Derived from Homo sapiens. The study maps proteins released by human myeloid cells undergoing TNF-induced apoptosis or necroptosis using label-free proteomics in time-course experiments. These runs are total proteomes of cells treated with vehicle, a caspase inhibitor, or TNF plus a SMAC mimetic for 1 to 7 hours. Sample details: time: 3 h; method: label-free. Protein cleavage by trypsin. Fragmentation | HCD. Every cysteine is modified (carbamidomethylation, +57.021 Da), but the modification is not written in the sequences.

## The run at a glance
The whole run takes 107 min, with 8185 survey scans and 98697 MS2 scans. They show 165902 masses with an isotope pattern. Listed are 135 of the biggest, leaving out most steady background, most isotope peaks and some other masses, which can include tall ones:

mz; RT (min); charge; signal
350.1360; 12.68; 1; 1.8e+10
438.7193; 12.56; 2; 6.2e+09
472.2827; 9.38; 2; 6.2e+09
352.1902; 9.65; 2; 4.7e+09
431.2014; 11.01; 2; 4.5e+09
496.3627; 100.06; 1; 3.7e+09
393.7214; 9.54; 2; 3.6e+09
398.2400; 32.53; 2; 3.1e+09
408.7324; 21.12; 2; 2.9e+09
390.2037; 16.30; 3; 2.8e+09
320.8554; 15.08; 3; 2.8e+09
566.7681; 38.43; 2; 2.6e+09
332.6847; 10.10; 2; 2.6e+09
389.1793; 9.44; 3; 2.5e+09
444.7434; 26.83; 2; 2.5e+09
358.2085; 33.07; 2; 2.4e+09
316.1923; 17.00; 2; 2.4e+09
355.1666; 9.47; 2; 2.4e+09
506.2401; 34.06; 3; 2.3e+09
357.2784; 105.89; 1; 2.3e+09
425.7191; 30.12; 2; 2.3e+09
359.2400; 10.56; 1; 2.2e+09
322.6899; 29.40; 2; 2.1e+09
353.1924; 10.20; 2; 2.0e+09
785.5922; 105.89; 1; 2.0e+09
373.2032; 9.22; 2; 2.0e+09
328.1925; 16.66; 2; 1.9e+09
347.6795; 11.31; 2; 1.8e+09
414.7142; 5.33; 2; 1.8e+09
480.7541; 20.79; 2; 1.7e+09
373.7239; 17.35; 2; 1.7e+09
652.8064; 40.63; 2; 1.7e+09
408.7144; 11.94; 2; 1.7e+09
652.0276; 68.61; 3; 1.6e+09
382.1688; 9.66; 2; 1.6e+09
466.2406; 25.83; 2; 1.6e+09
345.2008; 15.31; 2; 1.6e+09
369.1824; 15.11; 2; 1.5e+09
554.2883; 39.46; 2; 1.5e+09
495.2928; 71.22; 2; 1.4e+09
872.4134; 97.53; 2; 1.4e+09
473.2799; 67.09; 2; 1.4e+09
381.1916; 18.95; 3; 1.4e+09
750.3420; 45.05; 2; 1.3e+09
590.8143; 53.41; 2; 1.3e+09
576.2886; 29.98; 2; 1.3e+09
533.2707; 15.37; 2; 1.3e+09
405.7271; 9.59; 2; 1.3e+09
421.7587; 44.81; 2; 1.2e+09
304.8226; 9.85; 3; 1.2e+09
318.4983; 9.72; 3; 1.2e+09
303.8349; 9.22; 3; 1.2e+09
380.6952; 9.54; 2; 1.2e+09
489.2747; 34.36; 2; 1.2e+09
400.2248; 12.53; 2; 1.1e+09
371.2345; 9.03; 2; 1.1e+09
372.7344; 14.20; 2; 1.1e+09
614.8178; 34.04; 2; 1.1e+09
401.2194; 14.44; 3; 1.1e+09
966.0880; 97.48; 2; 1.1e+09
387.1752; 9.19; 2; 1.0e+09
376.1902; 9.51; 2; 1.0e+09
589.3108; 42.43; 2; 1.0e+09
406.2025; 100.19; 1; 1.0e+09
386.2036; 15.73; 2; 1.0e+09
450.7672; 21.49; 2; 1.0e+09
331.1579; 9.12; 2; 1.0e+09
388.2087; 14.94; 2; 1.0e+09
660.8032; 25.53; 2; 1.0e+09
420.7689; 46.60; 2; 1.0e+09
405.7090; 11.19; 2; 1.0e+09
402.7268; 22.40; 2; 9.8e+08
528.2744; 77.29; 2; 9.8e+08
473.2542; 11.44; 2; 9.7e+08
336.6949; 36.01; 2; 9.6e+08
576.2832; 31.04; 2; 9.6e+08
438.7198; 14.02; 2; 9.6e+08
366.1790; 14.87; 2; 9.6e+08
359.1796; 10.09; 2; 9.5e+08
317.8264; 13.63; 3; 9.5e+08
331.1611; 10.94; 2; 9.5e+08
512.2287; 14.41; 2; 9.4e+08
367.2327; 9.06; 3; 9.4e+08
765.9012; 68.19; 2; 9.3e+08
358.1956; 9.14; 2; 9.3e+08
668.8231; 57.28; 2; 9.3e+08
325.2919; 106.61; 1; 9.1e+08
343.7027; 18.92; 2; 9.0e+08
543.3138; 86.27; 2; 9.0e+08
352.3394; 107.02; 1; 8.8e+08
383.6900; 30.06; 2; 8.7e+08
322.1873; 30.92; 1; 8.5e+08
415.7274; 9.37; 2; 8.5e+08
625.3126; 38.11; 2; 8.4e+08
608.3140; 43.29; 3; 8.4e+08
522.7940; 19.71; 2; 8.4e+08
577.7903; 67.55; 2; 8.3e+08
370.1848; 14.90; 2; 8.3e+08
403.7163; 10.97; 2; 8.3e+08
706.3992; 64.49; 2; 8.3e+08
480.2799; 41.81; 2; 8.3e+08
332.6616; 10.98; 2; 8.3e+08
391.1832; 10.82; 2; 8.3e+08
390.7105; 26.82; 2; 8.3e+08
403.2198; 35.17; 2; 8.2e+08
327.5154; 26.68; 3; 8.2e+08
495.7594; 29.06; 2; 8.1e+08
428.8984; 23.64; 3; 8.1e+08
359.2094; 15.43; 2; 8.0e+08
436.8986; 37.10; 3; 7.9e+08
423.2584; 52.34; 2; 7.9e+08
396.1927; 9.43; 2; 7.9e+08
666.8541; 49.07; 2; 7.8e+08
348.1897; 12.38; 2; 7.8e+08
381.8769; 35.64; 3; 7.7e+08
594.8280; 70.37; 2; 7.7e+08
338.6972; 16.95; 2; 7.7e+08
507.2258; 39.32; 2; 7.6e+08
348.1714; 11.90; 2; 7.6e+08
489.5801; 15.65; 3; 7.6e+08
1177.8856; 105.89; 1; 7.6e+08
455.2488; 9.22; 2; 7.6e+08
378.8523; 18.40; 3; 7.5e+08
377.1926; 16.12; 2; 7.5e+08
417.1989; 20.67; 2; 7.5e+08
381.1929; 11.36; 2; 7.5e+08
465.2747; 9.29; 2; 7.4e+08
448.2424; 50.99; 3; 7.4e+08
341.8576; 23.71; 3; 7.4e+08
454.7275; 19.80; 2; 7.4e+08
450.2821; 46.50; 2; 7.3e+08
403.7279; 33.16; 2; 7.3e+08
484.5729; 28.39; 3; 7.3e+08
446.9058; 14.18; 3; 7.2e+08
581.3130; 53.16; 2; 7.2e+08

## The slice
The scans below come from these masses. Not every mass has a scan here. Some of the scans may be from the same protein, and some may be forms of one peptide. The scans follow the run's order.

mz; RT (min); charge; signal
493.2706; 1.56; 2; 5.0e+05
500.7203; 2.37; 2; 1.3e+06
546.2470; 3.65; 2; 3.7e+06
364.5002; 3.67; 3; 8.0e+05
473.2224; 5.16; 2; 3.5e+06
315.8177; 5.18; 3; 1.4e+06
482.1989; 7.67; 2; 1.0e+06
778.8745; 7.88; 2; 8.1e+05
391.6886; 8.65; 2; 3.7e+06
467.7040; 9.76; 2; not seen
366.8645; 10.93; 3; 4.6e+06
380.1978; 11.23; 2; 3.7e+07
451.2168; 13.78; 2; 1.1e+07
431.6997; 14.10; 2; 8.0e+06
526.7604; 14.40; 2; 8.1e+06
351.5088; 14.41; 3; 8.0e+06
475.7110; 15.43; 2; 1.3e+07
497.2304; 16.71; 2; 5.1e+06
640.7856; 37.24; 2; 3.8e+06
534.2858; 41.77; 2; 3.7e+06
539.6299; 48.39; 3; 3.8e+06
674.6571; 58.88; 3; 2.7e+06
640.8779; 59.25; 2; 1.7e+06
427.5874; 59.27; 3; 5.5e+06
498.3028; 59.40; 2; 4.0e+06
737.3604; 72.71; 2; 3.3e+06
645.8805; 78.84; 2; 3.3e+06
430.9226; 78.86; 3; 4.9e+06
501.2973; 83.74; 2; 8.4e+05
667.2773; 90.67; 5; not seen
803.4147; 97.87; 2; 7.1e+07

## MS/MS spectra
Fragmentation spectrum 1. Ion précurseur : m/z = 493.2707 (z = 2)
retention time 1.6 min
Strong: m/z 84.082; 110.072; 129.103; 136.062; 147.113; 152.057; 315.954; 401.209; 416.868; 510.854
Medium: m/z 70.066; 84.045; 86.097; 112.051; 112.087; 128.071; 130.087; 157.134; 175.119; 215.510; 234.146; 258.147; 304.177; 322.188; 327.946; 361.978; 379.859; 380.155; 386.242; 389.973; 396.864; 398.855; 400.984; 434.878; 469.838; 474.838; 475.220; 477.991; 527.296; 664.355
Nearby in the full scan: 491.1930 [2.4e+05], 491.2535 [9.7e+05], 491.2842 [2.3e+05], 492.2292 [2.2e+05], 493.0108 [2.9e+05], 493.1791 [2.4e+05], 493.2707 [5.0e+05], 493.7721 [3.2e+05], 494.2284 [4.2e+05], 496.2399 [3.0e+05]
Marked peaks:
  84.08 immonium K-NH3
  86.10 immonium L/I
  110.07 immonium H
  129.10 y1-H2O
  130.09 y1-NH3
  147.11 y1
  157.13 a2
  304.18 b3-H2O
  322.19 b3
  401.21 y7^2+
  527.30 y5
  664.36 y6
Proposed peptides:
* AIHHAATHK: 98%

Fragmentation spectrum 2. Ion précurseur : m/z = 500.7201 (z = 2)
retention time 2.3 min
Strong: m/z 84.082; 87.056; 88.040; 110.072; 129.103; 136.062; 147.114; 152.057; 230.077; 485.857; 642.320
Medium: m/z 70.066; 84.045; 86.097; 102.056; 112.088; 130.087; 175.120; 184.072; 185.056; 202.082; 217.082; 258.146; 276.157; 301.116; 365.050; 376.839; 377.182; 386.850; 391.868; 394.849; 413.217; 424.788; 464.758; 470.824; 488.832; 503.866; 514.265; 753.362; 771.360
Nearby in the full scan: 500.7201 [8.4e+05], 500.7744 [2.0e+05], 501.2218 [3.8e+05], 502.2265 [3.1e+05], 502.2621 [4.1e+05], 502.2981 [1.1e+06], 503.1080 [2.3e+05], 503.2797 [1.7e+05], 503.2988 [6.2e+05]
Marked peaks:
  84.05 immonium E-H2O
  84.08 immonium K-NH3
  87.06 a1
  88.04 immonium D
  102.06 immonium E
  110.07 immonium H
  129.10 y1-H2O
  130.09 y1-NH3
  147.11 y1
  202.08 a2
  230.08 b2
  258.15 y2-H2O
  276.16 y2
  377.18 y7-H2O^2+
  413.22 y3
  514.27 y4
  642.32 y6
  753.36 y7-H2O
  771.36 y7
Proposed peptides:
* NDEGATHEK: 99%

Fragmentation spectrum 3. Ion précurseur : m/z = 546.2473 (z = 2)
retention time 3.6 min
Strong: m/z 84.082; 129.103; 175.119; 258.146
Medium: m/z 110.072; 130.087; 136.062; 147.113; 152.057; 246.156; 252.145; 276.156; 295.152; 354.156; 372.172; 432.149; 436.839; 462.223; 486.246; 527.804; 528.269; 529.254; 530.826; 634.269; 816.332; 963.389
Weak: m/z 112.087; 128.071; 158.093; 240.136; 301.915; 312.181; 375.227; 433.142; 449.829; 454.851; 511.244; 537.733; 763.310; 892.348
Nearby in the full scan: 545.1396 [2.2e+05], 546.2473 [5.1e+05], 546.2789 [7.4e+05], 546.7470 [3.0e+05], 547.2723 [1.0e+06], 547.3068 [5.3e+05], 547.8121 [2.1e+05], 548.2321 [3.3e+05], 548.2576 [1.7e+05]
Marked peaks:
  84.08 immonium K-NH3
  129.10 y1-H2O
  130.09 y1-NH3
  147.11 y1
  258.15 y2-H2O
  276.16 y2
  462.22 y4
  537.73 precursor-NH3^2+
  634.27 y6
  763.31 y7
  816.33 b8
  892.35 y8
  963.39 y9
Proposed peptides:
* KAEEGDADEK: 99%

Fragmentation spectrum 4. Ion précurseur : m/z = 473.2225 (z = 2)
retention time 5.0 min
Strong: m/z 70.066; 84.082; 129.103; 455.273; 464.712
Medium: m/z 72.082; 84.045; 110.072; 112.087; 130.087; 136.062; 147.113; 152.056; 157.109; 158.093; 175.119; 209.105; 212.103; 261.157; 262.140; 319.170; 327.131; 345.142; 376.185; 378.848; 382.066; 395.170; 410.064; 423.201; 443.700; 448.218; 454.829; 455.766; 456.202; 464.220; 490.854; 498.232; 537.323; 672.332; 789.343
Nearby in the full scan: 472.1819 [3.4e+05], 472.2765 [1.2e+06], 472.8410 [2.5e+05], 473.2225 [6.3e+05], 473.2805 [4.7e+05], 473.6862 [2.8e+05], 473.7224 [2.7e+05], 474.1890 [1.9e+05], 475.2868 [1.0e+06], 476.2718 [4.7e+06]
Marked peaks:
  70.07 immonium P
  84.05 immonium E-H2O
  112.09 immonium R-NH3
  157.11 y1-H2O
  158.09 y1-NH3
  175.12 y1
  319.17 y3
  395.17 y7^2+
  448.22 y4
  464.22 precursor-H2O^2+
  464.71 precursor-NH3^2+
  498.23 b4
  789.34 y7
Proposed peptides:
* RPEDESGR: 98%

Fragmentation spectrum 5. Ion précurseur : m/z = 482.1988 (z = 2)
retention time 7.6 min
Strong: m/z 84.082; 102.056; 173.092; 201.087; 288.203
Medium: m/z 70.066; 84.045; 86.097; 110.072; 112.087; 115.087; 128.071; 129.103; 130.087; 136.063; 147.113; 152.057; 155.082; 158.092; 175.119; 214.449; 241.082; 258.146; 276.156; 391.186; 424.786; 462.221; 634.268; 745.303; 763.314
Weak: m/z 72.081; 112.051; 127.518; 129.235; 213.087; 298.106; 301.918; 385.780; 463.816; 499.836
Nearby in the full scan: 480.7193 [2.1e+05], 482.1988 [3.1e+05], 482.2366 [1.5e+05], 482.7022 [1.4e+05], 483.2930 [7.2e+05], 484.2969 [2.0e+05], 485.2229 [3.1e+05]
Compared with scan 3, this peptide measures about 128.10 Da lighter. Shared peaks include scan 3's y1, y2, y4, y6 and y7.
Marked peaks:
  84.05 immonium E-H2O
  84.08 immonium K-NH3
  102.06 immonium E
  129.10 y1-H2O
  130.09 y1-NH3
  147.11 y1
  173.09 a2
  201.09 b2
  258.15 y2-H2O
  276.16 y2
  391.19 y3
  462.22 y4
  634.27 y6
  745.30 y7-H2O
  763.31 y7
Proposed peptides:
* AEEGDADEK: 99%

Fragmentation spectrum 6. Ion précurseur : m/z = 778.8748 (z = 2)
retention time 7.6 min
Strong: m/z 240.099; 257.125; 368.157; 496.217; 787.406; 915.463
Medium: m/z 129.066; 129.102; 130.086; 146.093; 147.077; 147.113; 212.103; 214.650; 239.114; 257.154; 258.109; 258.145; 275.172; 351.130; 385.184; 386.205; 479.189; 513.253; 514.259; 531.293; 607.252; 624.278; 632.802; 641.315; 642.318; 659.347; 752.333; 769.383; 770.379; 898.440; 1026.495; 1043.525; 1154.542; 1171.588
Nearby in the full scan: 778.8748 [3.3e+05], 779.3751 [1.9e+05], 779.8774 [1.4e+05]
Marked peaks:
  129.10 y1-H2O
  130.09 y1-NH3
  147.11 y1
  240.10 b2-H2O
  257.13 int QQ
  258.11 b2
  258.15 y2-NH3
  275.17 y2
  368.16 b3-H2O
  385.18 int QQQ
  386.21 y3-NH3
  496.22 b4-H2O
  514.26 y4-NH3
  531.29 y4
  624.28 b5-H2O
  642.32 y5-NH3
  659.35 y5
  752.33 b6-H2O
  770.38 y6-NH3
  787.41 y6
  898.44 y7-NH3
  915.46 y7
  1026.50 y8-NH3
  1043.53 y8
  1171.59 y9
Proposed peptides:
* EQQQQQQQQQQK: 99%

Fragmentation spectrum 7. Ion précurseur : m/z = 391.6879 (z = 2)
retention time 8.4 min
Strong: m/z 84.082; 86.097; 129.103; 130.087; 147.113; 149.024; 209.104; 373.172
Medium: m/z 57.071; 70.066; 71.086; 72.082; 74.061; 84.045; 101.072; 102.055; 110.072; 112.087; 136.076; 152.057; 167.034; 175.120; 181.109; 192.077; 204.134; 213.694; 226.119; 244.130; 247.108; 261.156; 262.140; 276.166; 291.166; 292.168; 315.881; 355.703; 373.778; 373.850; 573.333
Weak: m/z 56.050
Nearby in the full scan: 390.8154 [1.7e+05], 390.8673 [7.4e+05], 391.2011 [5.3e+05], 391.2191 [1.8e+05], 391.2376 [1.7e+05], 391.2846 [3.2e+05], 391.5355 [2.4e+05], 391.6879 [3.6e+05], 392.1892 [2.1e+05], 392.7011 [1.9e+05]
Marked peaks:
  74.06 immonium T
  84.08 immonium K-NH3
  86.10 immonium L/I
  129.10 y1-H2O
  130.09 y1-NH3
  147.11 y1
Proposed peptides:
* ITCSSSK: 25%
* LTCSSSK: 25%
* DAGTFSGK: 10%

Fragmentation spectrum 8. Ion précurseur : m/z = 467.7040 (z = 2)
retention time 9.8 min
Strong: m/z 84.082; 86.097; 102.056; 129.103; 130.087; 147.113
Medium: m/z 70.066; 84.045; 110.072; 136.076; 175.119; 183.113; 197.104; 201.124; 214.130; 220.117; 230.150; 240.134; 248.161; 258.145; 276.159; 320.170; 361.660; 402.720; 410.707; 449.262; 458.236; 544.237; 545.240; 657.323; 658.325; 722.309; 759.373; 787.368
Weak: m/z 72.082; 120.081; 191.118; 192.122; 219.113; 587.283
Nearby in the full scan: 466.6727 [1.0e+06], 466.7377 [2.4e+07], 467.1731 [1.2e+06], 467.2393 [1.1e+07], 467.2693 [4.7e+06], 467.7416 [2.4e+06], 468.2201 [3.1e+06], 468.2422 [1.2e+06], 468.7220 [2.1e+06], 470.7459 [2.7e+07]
Marked peaks:
  72.08 immonium V
  84.05 immonium E-H2O
  84.08 immonium K-NH3
  102.06 a1
  129.10 y1-H2O
  130.09 y1-NH3
  147.11 y1
  201.12 a2
  258.15 y2-H2O
  276.16 y2
Proposed peptides:
* EVEDADEK: 90%

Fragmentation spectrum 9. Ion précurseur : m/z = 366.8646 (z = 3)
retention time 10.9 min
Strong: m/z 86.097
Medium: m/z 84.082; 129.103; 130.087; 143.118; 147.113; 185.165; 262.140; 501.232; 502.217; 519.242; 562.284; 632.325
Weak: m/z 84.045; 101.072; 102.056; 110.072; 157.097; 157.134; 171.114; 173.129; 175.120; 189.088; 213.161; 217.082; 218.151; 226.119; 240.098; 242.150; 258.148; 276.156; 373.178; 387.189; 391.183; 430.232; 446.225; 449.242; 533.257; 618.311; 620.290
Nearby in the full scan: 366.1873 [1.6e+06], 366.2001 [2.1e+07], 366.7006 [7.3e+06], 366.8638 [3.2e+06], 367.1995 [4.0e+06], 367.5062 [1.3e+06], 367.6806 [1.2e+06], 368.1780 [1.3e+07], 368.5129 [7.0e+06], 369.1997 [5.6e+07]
Marked peaks:
  84.05 immonium E-H2O
  84.08 immonium K-NH3
  101.07 immonium Q
  102.06 immonium E
  129.10 y1-H2O
  130.09 y1-NH3
  147.11 y1
  157.10 a2
  258.15 y2-H2O
  276.16 y2
  430.23 y4
  449.24 y8-NH3^2+
Proposed peptides:
* SPQEVKPGEK: 90%

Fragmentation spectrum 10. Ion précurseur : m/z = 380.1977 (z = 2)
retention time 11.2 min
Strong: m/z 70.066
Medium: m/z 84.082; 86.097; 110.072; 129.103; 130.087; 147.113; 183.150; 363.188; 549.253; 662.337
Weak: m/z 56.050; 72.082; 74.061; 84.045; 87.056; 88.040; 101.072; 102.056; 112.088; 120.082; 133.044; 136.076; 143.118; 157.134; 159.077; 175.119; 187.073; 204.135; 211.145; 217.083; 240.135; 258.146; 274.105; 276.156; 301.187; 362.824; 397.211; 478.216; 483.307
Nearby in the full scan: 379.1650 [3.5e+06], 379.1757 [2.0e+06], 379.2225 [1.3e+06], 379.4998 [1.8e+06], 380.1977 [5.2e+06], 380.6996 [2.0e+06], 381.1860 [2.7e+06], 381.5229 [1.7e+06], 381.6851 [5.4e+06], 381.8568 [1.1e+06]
Marked peaks:
  70.07 immonium P
  84.05 immonium E-H2O
  84.08 immonium K-NH3
  86.10 immonium L/I
  88.04 immonium D
  102.06 immonium E
  129.10 y1-H2O
  130.09 y1-NH3
  147.11 y1
  159.08 int AD-CO
  183.15 a2
  187.07 int AD
  211.15 b2
  217.08 int SE
  258.15 y2-H2O
  274.11 int ADS
  276.16 y2
  363.19 y3
  397.21 b4
  478.22 y4
  549.25 y5
  662.34 y6
Proposed peptides:
* PLADSEK: 99%

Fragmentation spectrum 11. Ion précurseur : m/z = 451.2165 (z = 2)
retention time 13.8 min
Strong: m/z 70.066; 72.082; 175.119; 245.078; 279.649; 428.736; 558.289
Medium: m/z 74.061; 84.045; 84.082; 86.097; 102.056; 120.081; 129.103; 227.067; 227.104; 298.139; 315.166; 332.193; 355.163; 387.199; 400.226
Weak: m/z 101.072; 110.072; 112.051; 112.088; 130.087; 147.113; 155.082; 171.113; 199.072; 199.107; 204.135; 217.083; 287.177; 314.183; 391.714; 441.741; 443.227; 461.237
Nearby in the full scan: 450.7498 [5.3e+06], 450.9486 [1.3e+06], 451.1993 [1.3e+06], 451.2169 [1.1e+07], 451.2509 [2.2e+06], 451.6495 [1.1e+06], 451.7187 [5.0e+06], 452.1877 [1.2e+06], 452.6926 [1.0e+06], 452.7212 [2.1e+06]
Marked peaks:
  70.07 immonium P
  72.08 immonium V
  84.05 immonium E-H2O
  84.08 immonium K-NH3
  101.07 immonium Q
  102.06 a1
  129.10 y1-H2O
  130.09 y1-NH3
  147.11 y1
  199.11 int PE-CO
  204.14 y2
  217.08 a2
  227.07 b2-H2O
  227.10 int PE
  245.08 b2
  279.65 y5^2+
  314.18 y3-H2O
  315.17 y3-NH3
  332.19 y3
  355.16 int PEQ
  443.23 y4-H2O
  461.24 y4
  558.29 y5
Proposed peptides:
* EDVPEQGK: 99%

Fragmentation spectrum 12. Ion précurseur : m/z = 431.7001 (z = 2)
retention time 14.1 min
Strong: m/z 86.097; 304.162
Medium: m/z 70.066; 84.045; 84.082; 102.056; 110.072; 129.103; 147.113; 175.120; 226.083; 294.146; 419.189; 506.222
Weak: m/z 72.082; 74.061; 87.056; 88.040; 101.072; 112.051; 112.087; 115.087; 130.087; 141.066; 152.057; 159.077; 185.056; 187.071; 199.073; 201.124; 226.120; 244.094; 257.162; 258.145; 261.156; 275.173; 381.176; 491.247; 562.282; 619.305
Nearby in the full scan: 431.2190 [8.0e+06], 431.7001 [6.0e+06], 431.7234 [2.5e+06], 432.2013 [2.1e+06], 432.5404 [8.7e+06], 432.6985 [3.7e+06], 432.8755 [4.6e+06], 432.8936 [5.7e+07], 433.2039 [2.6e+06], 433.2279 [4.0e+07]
Marked peaks:
  84.05 immonium E-H2O
  86.10 immonium L/I
  87.06 immonium N
  88.04 immonium D
  102.06 a1
  112.09 immonium R-NH3
  175.12 y1
  201.12 int LS
  226.08 b2-H2O
  244.09 b2
  304.16 y2
  419.19 y3
  506.22 y4
  619.31 y5
Proposed peptides:
* ENLSDER: 99%

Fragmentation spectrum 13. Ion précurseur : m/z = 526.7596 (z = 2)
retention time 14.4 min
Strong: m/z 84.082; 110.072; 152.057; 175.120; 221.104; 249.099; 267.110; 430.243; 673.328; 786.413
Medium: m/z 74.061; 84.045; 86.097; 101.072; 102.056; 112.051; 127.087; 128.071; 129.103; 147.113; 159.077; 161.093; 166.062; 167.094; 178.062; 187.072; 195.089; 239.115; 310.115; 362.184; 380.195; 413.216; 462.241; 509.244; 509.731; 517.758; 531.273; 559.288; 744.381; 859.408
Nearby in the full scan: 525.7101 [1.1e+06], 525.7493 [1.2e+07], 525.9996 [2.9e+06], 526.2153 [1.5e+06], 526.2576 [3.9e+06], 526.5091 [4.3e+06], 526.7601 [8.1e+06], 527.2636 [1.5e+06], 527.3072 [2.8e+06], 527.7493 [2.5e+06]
Marked peaks:
  74.06 immonium T
  84.05 immonium E-H2O
  86.10 immonium L/I
  102.06 a1
  110.07 immonium H
  159.08 int GT
  175.12 y1
  239.12 a2
  249.10 b2-H2O
  267.11 b2
  362.18 b3-H2O
  380.20 b3
  413.22 y4-NH3
  430.24 y4
  462.24 y8^2+
  517.76 precursor-H2O^2+
  559.29 y5
  673.33 y6
  786.41 y7
Proposed peptides:
* EHLNEPGTR: 99%

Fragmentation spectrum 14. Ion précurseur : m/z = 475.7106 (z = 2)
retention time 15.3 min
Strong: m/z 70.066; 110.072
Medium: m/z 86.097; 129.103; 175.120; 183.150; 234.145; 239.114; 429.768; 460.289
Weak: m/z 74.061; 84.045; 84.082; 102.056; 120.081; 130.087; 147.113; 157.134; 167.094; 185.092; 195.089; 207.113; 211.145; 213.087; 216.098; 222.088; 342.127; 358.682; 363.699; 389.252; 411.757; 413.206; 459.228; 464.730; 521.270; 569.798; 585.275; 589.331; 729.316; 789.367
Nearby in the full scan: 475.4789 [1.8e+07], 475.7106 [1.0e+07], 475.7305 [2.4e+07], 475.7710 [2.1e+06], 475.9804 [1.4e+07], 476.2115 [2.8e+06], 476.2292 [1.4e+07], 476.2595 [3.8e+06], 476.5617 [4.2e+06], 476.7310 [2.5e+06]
Marked peaks:
  70.07 immonium P
  84.05 immonium E-H2O
  84.08 immonium K-NH3
  86.10 immonium L/I
  102.06 immonium E
  129.10 y1-H2O
  130.09 y1-NH3
  147.11 y1
  185.09 a2
  213.09 b2
  234.15 y2
  342.13 b3
  789.37 y7-CH4SO
Proposed peptides:
* PDELM(+15.99)DSK: 35%
* PEDLM(+15.99)DSK: 10%
The fragments do not clearly separate these candidates.

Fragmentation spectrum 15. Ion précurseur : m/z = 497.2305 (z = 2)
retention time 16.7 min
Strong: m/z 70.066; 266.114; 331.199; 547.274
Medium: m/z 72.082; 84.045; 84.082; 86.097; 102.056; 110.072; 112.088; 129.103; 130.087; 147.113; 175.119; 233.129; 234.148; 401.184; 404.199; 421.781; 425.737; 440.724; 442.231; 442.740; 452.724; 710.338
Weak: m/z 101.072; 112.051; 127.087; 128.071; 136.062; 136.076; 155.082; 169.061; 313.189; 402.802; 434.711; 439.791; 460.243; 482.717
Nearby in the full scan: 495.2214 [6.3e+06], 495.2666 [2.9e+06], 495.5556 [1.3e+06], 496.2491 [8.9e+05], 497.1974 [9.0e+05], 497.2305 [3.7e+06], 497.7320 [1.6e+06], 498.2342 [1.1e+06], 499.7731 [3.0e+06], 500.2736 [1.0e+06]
Marked peaks:
  70.07 immonium P
  84.05 immonium E-H2O
  84.08 immonium K-NH3
  102.06 a1
  127.09 int GP-CO
  129.10 y1-H2O
  130.09 y1-NH3
  136.08 immonium Y
  147.11 y1
  155.08 int GP
  169.06 b2-H2O
  234.15 y2
  266.11 b3-H2O
  313.19 y3-H2O
  331.20 y3
  404.20 y7^2+
  442.23 y4-H2O
  460.24 y4
  547.27 y5
  710.34 y6
Proposed peptides:
* EGPYSEPSK: 99%

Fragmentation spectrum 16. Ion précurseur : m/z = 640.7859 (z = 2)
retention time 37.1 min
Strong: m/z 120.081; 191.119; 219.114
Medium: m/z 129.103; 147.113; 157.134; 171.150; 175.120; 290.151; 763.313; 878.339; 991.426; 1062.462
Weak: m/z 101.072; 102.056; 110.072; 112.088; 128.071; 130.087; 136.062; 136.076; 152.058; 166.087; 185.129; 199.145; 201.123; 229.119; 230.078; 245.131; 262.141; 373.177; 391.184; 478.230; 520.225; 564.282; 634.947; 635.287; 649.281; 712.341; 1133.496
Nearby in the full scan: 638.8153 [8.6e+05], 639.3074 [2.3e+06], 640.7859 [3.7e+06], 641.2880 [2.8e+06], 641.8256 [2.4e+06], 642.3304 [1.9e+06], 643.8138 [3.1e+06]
Marked peaks:
  102.06 immonium E
  120.08 immonium F
  129.10 y1-H2O
  130.09 y1-NH3
  147.11 y1
  157.13 int AL-CO
  185.13 int AL
  191.12 a2
  201.12 int LD-CO
  219.11 b2
  229.12 int LD
  230.08 int DN
  262.14 y2
  290.15 b3
  373.18 y3-H2O
  391.18 y3
  520.23 y4
  763.31 y6
  878.34 y7
  991.43 y8
  1062.46 y9
  1133.50 y10
Proposed peptides:
* FAALDNEEEDK: 99%

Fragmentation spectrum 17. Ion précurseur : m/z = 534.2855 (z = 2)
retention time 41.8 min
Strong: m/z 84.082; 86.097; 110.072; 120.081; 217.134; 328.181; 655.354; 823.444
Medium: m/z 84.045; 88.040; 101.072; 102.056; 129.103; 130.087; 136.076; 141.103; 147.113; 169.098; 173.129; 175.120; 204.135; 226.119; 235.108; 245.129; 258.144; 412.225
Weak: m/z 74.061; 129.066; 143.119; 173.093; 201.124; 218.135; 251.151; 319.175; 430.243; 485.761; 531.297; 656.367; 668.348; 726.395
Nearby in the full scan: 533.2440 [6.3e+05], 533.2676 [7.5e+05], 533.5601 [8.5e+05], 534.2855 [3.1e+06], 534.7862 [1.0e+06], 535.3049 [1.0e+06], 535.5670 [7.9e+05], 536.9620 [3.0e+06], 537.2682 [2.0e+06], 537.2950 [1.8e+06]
Marked peaks:
  74.06 immonium T
  84.05 immonium Q-NH3
  101.07 immonium Q
  120.08 immonium F
  141.10 int PA-CO
  169.10 int PA
  175.12 y1
  217.13 a2
  226.12 int PQ
  245.13 b2
  319.18 y6-H2O^2+
  328.18 y6^2+
  412.23 y8^2+
  430.24 y4
  485.76 y9^2+
  655.35 y6
  726.40 y7
  823.44 y8
Proposed peptides:
* PFPAPQTPGR: 99%

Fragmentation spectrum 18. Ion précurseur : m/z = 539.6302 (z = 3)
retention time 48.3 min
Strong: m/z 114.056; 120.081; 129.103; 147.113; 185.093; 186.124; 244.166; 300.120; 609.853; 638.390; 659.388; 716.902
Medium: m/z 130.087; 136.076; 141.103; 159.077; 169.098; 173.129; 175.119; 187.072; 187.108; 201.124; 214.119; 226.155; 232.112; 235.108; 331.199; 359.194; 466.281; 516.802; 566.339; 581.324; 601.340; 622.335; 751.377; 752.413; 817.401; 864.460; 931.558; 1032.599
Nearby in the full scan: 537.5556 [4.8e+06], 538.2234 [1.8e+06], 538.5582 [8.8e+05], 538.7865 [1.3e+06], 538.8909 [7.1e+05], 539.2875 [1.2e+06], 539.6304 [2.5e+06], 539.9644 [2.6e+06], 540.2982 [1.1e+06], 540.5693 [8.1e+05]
Marked peaks:
  114.06 b1
  129.10 y1-H2O
  130.09 y1-NH3
  147.11 y1
  159.08 int AD-CO
  169.10 int VS-H2O
  173.13 int VT-CO
  185.09 b2
  187.07 int AD
  187.11 int VS
  201.12 int VT
  226.16 y2-H2O
  244.17 y2
  300.12 b3
  331.20 y3
  466.28 y8^2+
  516.80 y9^2+
  566.34 y10^2+
  601.34 y11-NH3^2+
  609.85 y11^2+
  638.39 y6
  659.39 y12^2+
  716.90 y13^2+
  931.56 y8
  1032.60 y9
Proposed peptides:
* (+42.01)-AADVSVTHRPPLSPK: 99%

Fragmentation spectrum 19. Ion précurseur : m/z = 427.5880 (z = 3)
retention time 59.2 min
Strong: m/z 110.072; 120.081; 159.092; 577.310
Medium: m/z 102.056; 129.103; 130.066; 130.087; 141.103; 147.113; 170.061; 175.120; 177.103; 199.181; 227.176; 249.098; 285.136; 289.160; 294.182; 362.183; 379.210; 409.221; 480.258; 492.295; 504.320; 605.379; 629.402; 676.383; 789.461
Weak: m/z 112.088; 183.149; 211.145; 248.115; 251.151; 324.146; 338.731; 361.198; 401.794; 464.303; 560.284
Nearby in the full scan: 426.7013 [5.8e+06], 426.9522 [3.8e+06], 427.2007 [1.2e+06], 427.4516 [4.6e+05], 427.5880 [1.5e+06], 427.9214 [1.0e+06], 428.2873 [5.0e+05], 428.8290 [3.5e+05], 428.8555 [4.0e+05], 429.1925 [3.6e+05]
Marked peaks:
  110.07 immonium H
  112.09 immonium R-NH3
  120.08 immonium F
  175.12 y1
  199.18 a2
  227.18 b2
  251.15 int HL
  289.16 y5^2+
  379.21 int IQH
  409.22 y3
  464.30 a4
  480.26 y4
  492.30 b4
  560.28 y5-NH3
  577.31 y5
  605.38 b5
  676.38 y6
  789.46 y7
Proposed peptides:
* IIQHLVPASFR: 99%

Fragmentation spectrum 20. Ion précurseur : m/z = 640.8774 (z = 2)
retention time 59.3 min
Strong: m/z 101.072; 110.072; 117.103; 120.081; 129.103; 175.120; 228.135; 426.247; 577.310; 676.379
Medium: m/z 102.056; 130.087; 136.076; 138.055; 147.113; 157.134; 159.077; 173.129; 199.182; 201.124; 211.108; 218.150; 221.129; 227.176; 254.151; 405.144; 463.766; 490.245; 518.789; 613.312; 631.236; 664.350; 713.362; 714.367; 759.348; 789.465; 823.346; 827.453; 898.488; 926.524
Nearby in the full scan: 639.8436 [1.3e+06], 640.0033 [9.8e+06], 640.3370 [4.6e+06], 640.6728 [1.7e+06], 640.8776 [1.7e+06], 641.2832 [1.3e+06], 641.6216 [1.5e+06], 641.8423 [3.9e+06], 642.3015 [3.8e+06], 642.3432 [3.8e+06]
The same neutral mass as scan 19, in a different charge state and at about the same time. Recurring here: that scan's b2, y1, y5, y6 and y7.
Marked peaks:
  101.07 immonium Q
  110.07 immonium H
  120.08 immonium F
  175.12 y1
  199.18 a2
  227.18 b2
  463.77 y8^2+
  518.79 y9-H2O^2+
  577.31 y5
  676.38 y6
  789.47 y7
  926.52 y8
Proposed peptides:
* IIQHLVPASFR: 99%

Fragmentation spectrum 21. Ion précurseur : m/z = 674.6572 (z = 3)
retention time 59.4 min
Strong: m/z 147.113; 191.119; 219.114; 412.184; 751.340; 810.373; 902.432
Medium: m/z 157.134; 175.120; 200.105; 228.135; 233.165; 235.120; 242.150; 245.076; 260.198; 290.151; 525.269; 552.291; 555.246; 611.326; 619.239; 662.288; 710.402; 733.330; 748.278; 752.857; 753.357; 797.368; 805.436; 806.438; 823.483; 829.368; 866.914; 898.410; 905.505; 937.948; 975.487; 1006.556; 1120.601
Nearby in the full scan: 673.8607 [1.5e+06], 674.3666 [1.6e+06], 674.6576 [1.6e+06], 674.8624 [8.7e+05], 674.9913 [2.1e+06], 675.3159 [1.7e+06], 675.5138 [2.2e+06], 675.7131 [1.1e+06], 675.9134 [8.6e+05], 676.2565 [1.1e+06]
Against scan 16, the neutral mass is about 741.39 Da heavier. Recurring here: that scan's b2, b3 and y1.
Marked peaks:
  147.11 y1
  191.12 a2
  219.11 b2
  245.08 int ED
  260.20 y2
  290.15 b3
  752.86 y12^2+
  753.36 y12^2+ isotope
  810.37 y13^2+
  866.91 y14^2+
  902.43 y15^2+
  937.95 y16^2+
Proposed peptides:
* FAALDNEEEDKEEEIIK: 90%

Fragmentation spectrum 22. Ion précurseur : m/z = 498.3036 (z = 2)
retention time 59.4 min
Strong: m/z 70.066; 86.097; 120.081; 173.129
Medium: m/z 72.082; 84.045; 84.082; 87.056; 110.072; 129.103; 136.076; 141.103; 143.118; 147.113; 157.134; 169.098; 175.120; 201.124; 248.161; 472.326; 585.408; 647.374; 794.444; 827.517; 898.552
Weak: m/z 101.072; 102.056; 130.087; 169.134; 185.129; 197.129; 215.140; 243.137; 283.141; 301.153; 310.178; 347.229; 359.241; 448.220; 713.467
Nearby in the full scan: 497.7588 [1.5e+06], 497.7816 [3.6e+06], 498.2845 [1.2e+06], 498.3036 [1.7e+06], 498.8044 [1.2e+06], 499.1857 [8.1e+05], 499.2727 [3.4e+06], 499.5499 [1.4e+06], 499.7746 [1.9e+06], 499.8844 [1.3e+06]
Marked peaks:
  70.07 immonium P
  84.05 immonium Q-NH3
  86.10 immonium L/I
  87.06 immonium N
  101.07 immonium Q
  141.10 a2
  157.13 int LA-CO
  169.10 b2
  175.12 y1
  185.13 int LA
  283.14 b3
  359.24 y3
  472.33 y4
  585.41 y5
  713.47 y6
  827.52 y7
  898.55 y8
Proposed peptides:
* PANQLLALR: 99%

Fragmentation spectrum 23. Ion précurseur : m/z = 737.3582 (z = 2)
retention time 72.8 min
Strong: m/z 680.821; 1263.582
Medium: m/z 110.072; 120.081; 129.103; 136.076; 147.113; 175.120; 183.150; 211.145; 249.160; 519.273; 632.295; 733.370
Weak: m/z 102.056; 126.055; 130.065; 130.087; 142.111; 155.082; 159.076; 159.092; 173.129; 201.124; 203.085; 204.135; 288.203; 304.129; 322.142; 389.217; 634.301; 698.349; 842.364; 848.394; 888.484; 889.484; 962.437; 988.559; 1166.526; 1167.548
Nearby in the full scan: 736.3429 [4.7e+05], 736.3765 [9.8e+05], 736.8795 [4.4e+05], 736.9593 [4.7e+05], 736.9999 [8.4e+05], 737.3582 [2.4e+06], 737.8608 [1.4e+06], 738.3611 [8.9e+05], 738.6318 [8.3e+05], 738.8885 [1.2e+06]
Marked peaks:
  120.08 immonium F
  155.08 int PG
  175.12 y1
  183.15 a2
  211.15 b2
  519.27 y4
  632.30 y11^2+
  634.30 y5
  680.82 y12^2+
  733.37 y6
  848.39 y7
  962.44 y8
  1166.53 y10
  1263.58 y11
Proposed peptides:
* LPPGFNDVDALCR: 98%

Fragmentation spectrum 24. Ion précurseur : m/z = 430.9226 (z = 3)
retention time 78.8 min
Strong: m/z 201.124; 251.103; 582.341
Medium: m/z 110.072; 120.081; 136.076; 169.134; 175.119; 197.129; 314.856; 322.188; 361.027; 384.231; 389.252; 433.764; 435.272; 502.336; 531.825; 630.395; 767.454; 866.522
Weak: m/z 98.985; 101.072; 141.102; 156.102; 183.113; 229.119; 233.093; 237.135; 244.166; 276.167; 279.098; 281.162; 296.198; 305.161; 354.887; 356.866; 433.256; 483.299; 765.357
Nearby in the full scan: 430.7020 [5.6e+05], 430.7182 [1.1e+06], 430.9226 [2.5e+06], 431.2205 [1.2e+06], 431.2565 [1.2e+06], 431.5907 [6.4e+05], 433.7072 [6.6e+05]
Marked peaks:
  101.07 immonium Q
  110.07 immonium H
  169.13 int PV-CO
  175.12 y1
  197.13 int PV
  201.12 a2
  229.12 b2
  237.14 int VH
  276.17 y2
  296.20 int PVV
  354.89 y9^3+
  384.23 y6^2+
  389.25 y3
  433.26 int PVVH
  433.76 y7^2+
  483.30 y8^2+
  502.34 y4
  531.83 y9^2+
  630.40 y5
  767.45 y6
  866.52 y7
Proposed peptides:
* DIPVVHQLLTR: 99%

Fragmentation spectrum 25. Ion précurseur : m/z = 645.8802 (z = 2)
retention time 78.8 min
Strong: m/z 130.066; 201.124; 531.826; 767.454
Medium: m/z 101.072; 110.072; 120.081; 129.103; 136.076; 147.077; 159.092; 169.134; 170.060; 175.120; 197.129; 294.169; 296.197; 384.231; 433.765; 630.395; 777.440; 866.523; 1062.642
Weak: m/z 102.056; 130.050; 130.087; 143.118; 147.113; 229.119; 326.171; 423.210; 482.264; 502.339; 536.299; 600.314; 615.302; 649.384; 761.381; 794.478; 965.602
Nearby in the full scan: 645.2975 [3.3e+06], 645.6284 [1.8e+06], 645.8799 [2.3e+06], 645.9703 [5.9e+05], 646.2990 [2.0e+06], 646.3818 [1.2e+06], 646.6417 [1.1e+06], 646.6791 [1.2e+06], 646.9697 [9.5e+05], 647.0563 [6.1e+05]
Same neutral mass as scan 24, at another charge and at about the same time. The peaks in common include scan 24's y1, y4, y5, y6, y6^2+, y7, y7^2+ and y9^2+.
Marked peaks:
  101.07 immonium Q
  110.07 immonium H
  169.13 int PV-CO
  175.12 y1
  197.13 int PV
  201.12 a2
  229.12 b2
  296.20 int PVV
  326.17 b3
  384.23 y6^2+
  433.77 y7^2+
  502.34 y4
  531.83 y9^2+
  630.40 y5
  767.45 y6
  866.52 y7
  1062.64 y9
Proposed peptides:
* DIPVVHQLLTR: 99%

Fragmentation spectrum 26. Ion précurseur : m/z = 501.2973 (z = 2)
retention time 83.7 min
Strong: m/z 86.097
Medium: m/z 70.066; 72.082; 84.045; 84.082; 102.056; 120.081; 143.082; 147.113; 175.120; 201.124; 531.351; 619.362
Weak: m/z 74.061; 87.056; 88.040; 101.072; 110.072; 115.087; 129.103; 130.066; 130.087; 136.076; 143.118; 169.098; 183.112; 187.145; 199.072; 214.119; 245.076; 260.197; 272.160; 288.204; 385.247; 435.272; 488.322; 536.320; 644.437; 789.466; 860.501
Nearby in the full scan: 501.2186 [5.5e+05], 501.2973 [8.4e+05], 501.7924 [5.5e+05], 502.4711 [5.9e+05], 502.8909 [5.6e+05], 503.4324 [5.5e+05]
Marked peaks:
  84.05 immonium E-H2O
  84.08 immonium K-NH3
  86.10 immonium L/I
  88.04 immonium D
  102.06 a1
  129.10 y1-H2O
  130.09 y1-NH3
  147.11 y1
  245.08 b2
  260.20 y2
  272.16 int SLA
  385.25 int LSLA
  531.35 y5
  644.44 y6
Proposed peptides:
* EDLLSLAIK: 95%

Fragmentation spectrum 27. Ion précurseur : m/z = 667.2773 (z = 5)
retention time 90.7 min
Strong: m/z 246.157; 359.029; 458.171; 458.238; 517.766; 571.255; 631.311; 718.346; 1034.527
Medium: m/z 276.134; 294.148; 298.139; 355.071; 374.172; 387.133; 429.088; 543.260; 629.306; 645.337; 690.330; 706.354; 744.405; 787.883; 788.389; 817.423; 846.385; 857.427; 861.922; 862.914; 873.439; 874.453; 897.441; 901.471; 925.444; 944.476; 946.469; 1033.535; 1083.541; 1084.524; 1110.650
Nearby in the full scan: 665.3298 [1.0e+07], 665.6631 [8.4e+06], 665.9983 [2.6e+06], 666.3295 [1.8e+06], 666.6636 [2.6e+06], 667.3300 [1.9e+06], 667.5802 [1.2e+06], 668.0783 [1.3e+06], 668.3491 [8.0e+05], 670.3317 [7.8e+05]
Marked peaks: none made
Proposed peptides: unknown

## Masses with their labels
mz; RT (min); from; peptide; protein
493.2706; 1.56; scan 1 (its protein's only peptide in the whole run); AIHHAATHK; RIN1 (rests on one peptide)
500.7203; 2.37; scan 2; NDEGATHEK; AP3D1
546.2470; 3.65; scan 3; KAEEGDADEK; HTATSF1
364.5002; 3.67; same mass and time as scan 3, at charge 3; KAEEGDADEK; HTATSF1
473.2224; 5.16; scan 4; RPEDESGR; UPF3B
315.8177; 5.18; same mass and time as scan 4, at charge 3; RPEDESGR; UPF3B
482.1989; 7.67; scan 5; AEEGDADEK; HTATSF1
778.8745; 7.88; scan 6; EQQQQQQQQQQK; ABCF1 (or a close relative)
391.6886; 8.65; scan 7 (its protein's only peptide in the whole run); ITCSSSK (only a guess); CHML (or a close relative), if the peptide is right (rests on one peptide)
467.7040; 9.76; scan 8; EVEDADEK; HTATSF1
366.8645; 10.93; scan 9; SPQEVKPGEK; ADAM17
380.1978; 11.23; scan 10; PLADSEK; AP3D1
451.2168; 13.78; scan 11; EDVPEQGK; UBR7
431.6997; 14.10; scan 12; ENLSDER; UPF3B
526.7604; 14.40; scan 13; EHLNEPGTR; PLAA
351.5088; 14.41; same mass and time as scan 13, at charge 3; EHLNEPGTR; PLAA
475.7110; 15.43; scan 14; PDELM(+15.99)DSK (only a guess); VAPA, if the peptide is right
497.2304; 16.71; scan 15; EGPYSEPSK; PALM2AKAP2
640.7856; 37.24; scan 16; FAALDNEEEDK; ABCF1
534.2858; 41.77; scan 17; PFPAPQTPGR; ADAM17
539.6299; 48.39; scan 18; (+42.01)-AADVSVTHRPPLSPK; RAVER1 (or a close relative)
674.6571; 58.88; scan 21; FAALDNEEEDKEEEIIK; ABCF1
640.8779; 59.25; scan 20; IIQHLVPASFR; MCMBP
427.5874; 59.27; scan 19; IIQHLVPASFR; MCMBP
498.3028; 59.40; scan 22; PANQLLALR; PLAA
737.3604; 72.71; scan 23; LPPGFNDVDALCR; RAVER1 (or a close relative)
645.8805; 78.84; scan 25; DIPVVHQLLTR; NMT1
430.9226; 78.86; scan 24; DIPVVHQLLTR; NMT1
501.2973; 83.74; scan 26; EDLLSLAIK; LYST
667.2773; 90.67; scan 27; not assigned; -
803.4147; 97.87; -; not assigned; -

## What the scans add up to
- Scans 2 and 10: 2 peptides of AP-3 complex subunit delta-1 (AP3D1, O14617). These scans cover residues 809-815 and 1027-1035 of its 1153 residues.
- Scans 3, 5 and 8: 3 peptides of 17S U2 SnRNP complex component HTATSF1 (HTATSF1, O43719). These scans cover residues 662-671 and 688-695 of its 755 residues.
- Scans 4 and 12: 2 peptides of Regulator of nonsense transcripts 3B (UPF3B, Q9BZI7). These scans cover residues 307-313 and 336-343 of its 483 residues.
- Scans 6, 16 and 21: 3 peptides of ATP-binding cassette sub-family F member 1 (ABCF1, Q8NE71). These scans cover residues 63-74 and 193-209 of its 845 residues. 1 of the peptides could also come from a close relative.
- Scans 9 and 17: 2 peptides of Disintegrin and metalloproteinase domain-containing protein 17 (ADAM17, P78536). These scans cover residues 287-296 and 729-738 of its 824 residues.
- Scans 13 and 22: 2 peptides of Phospholipase A-2-activating protein (PLAA, Q9Y263). These scans cover residues 341-349 and 653-661 of its 795 residues.
- Scans 18 and 23: 2 peptides of Isoform 2 of Ribonucleoprotein PTB-binding 1 (RAVER1, Q8IY67-2). These scans cover residues 2-16 and 228-240 of its 739 residues. Each could also come from a close relative.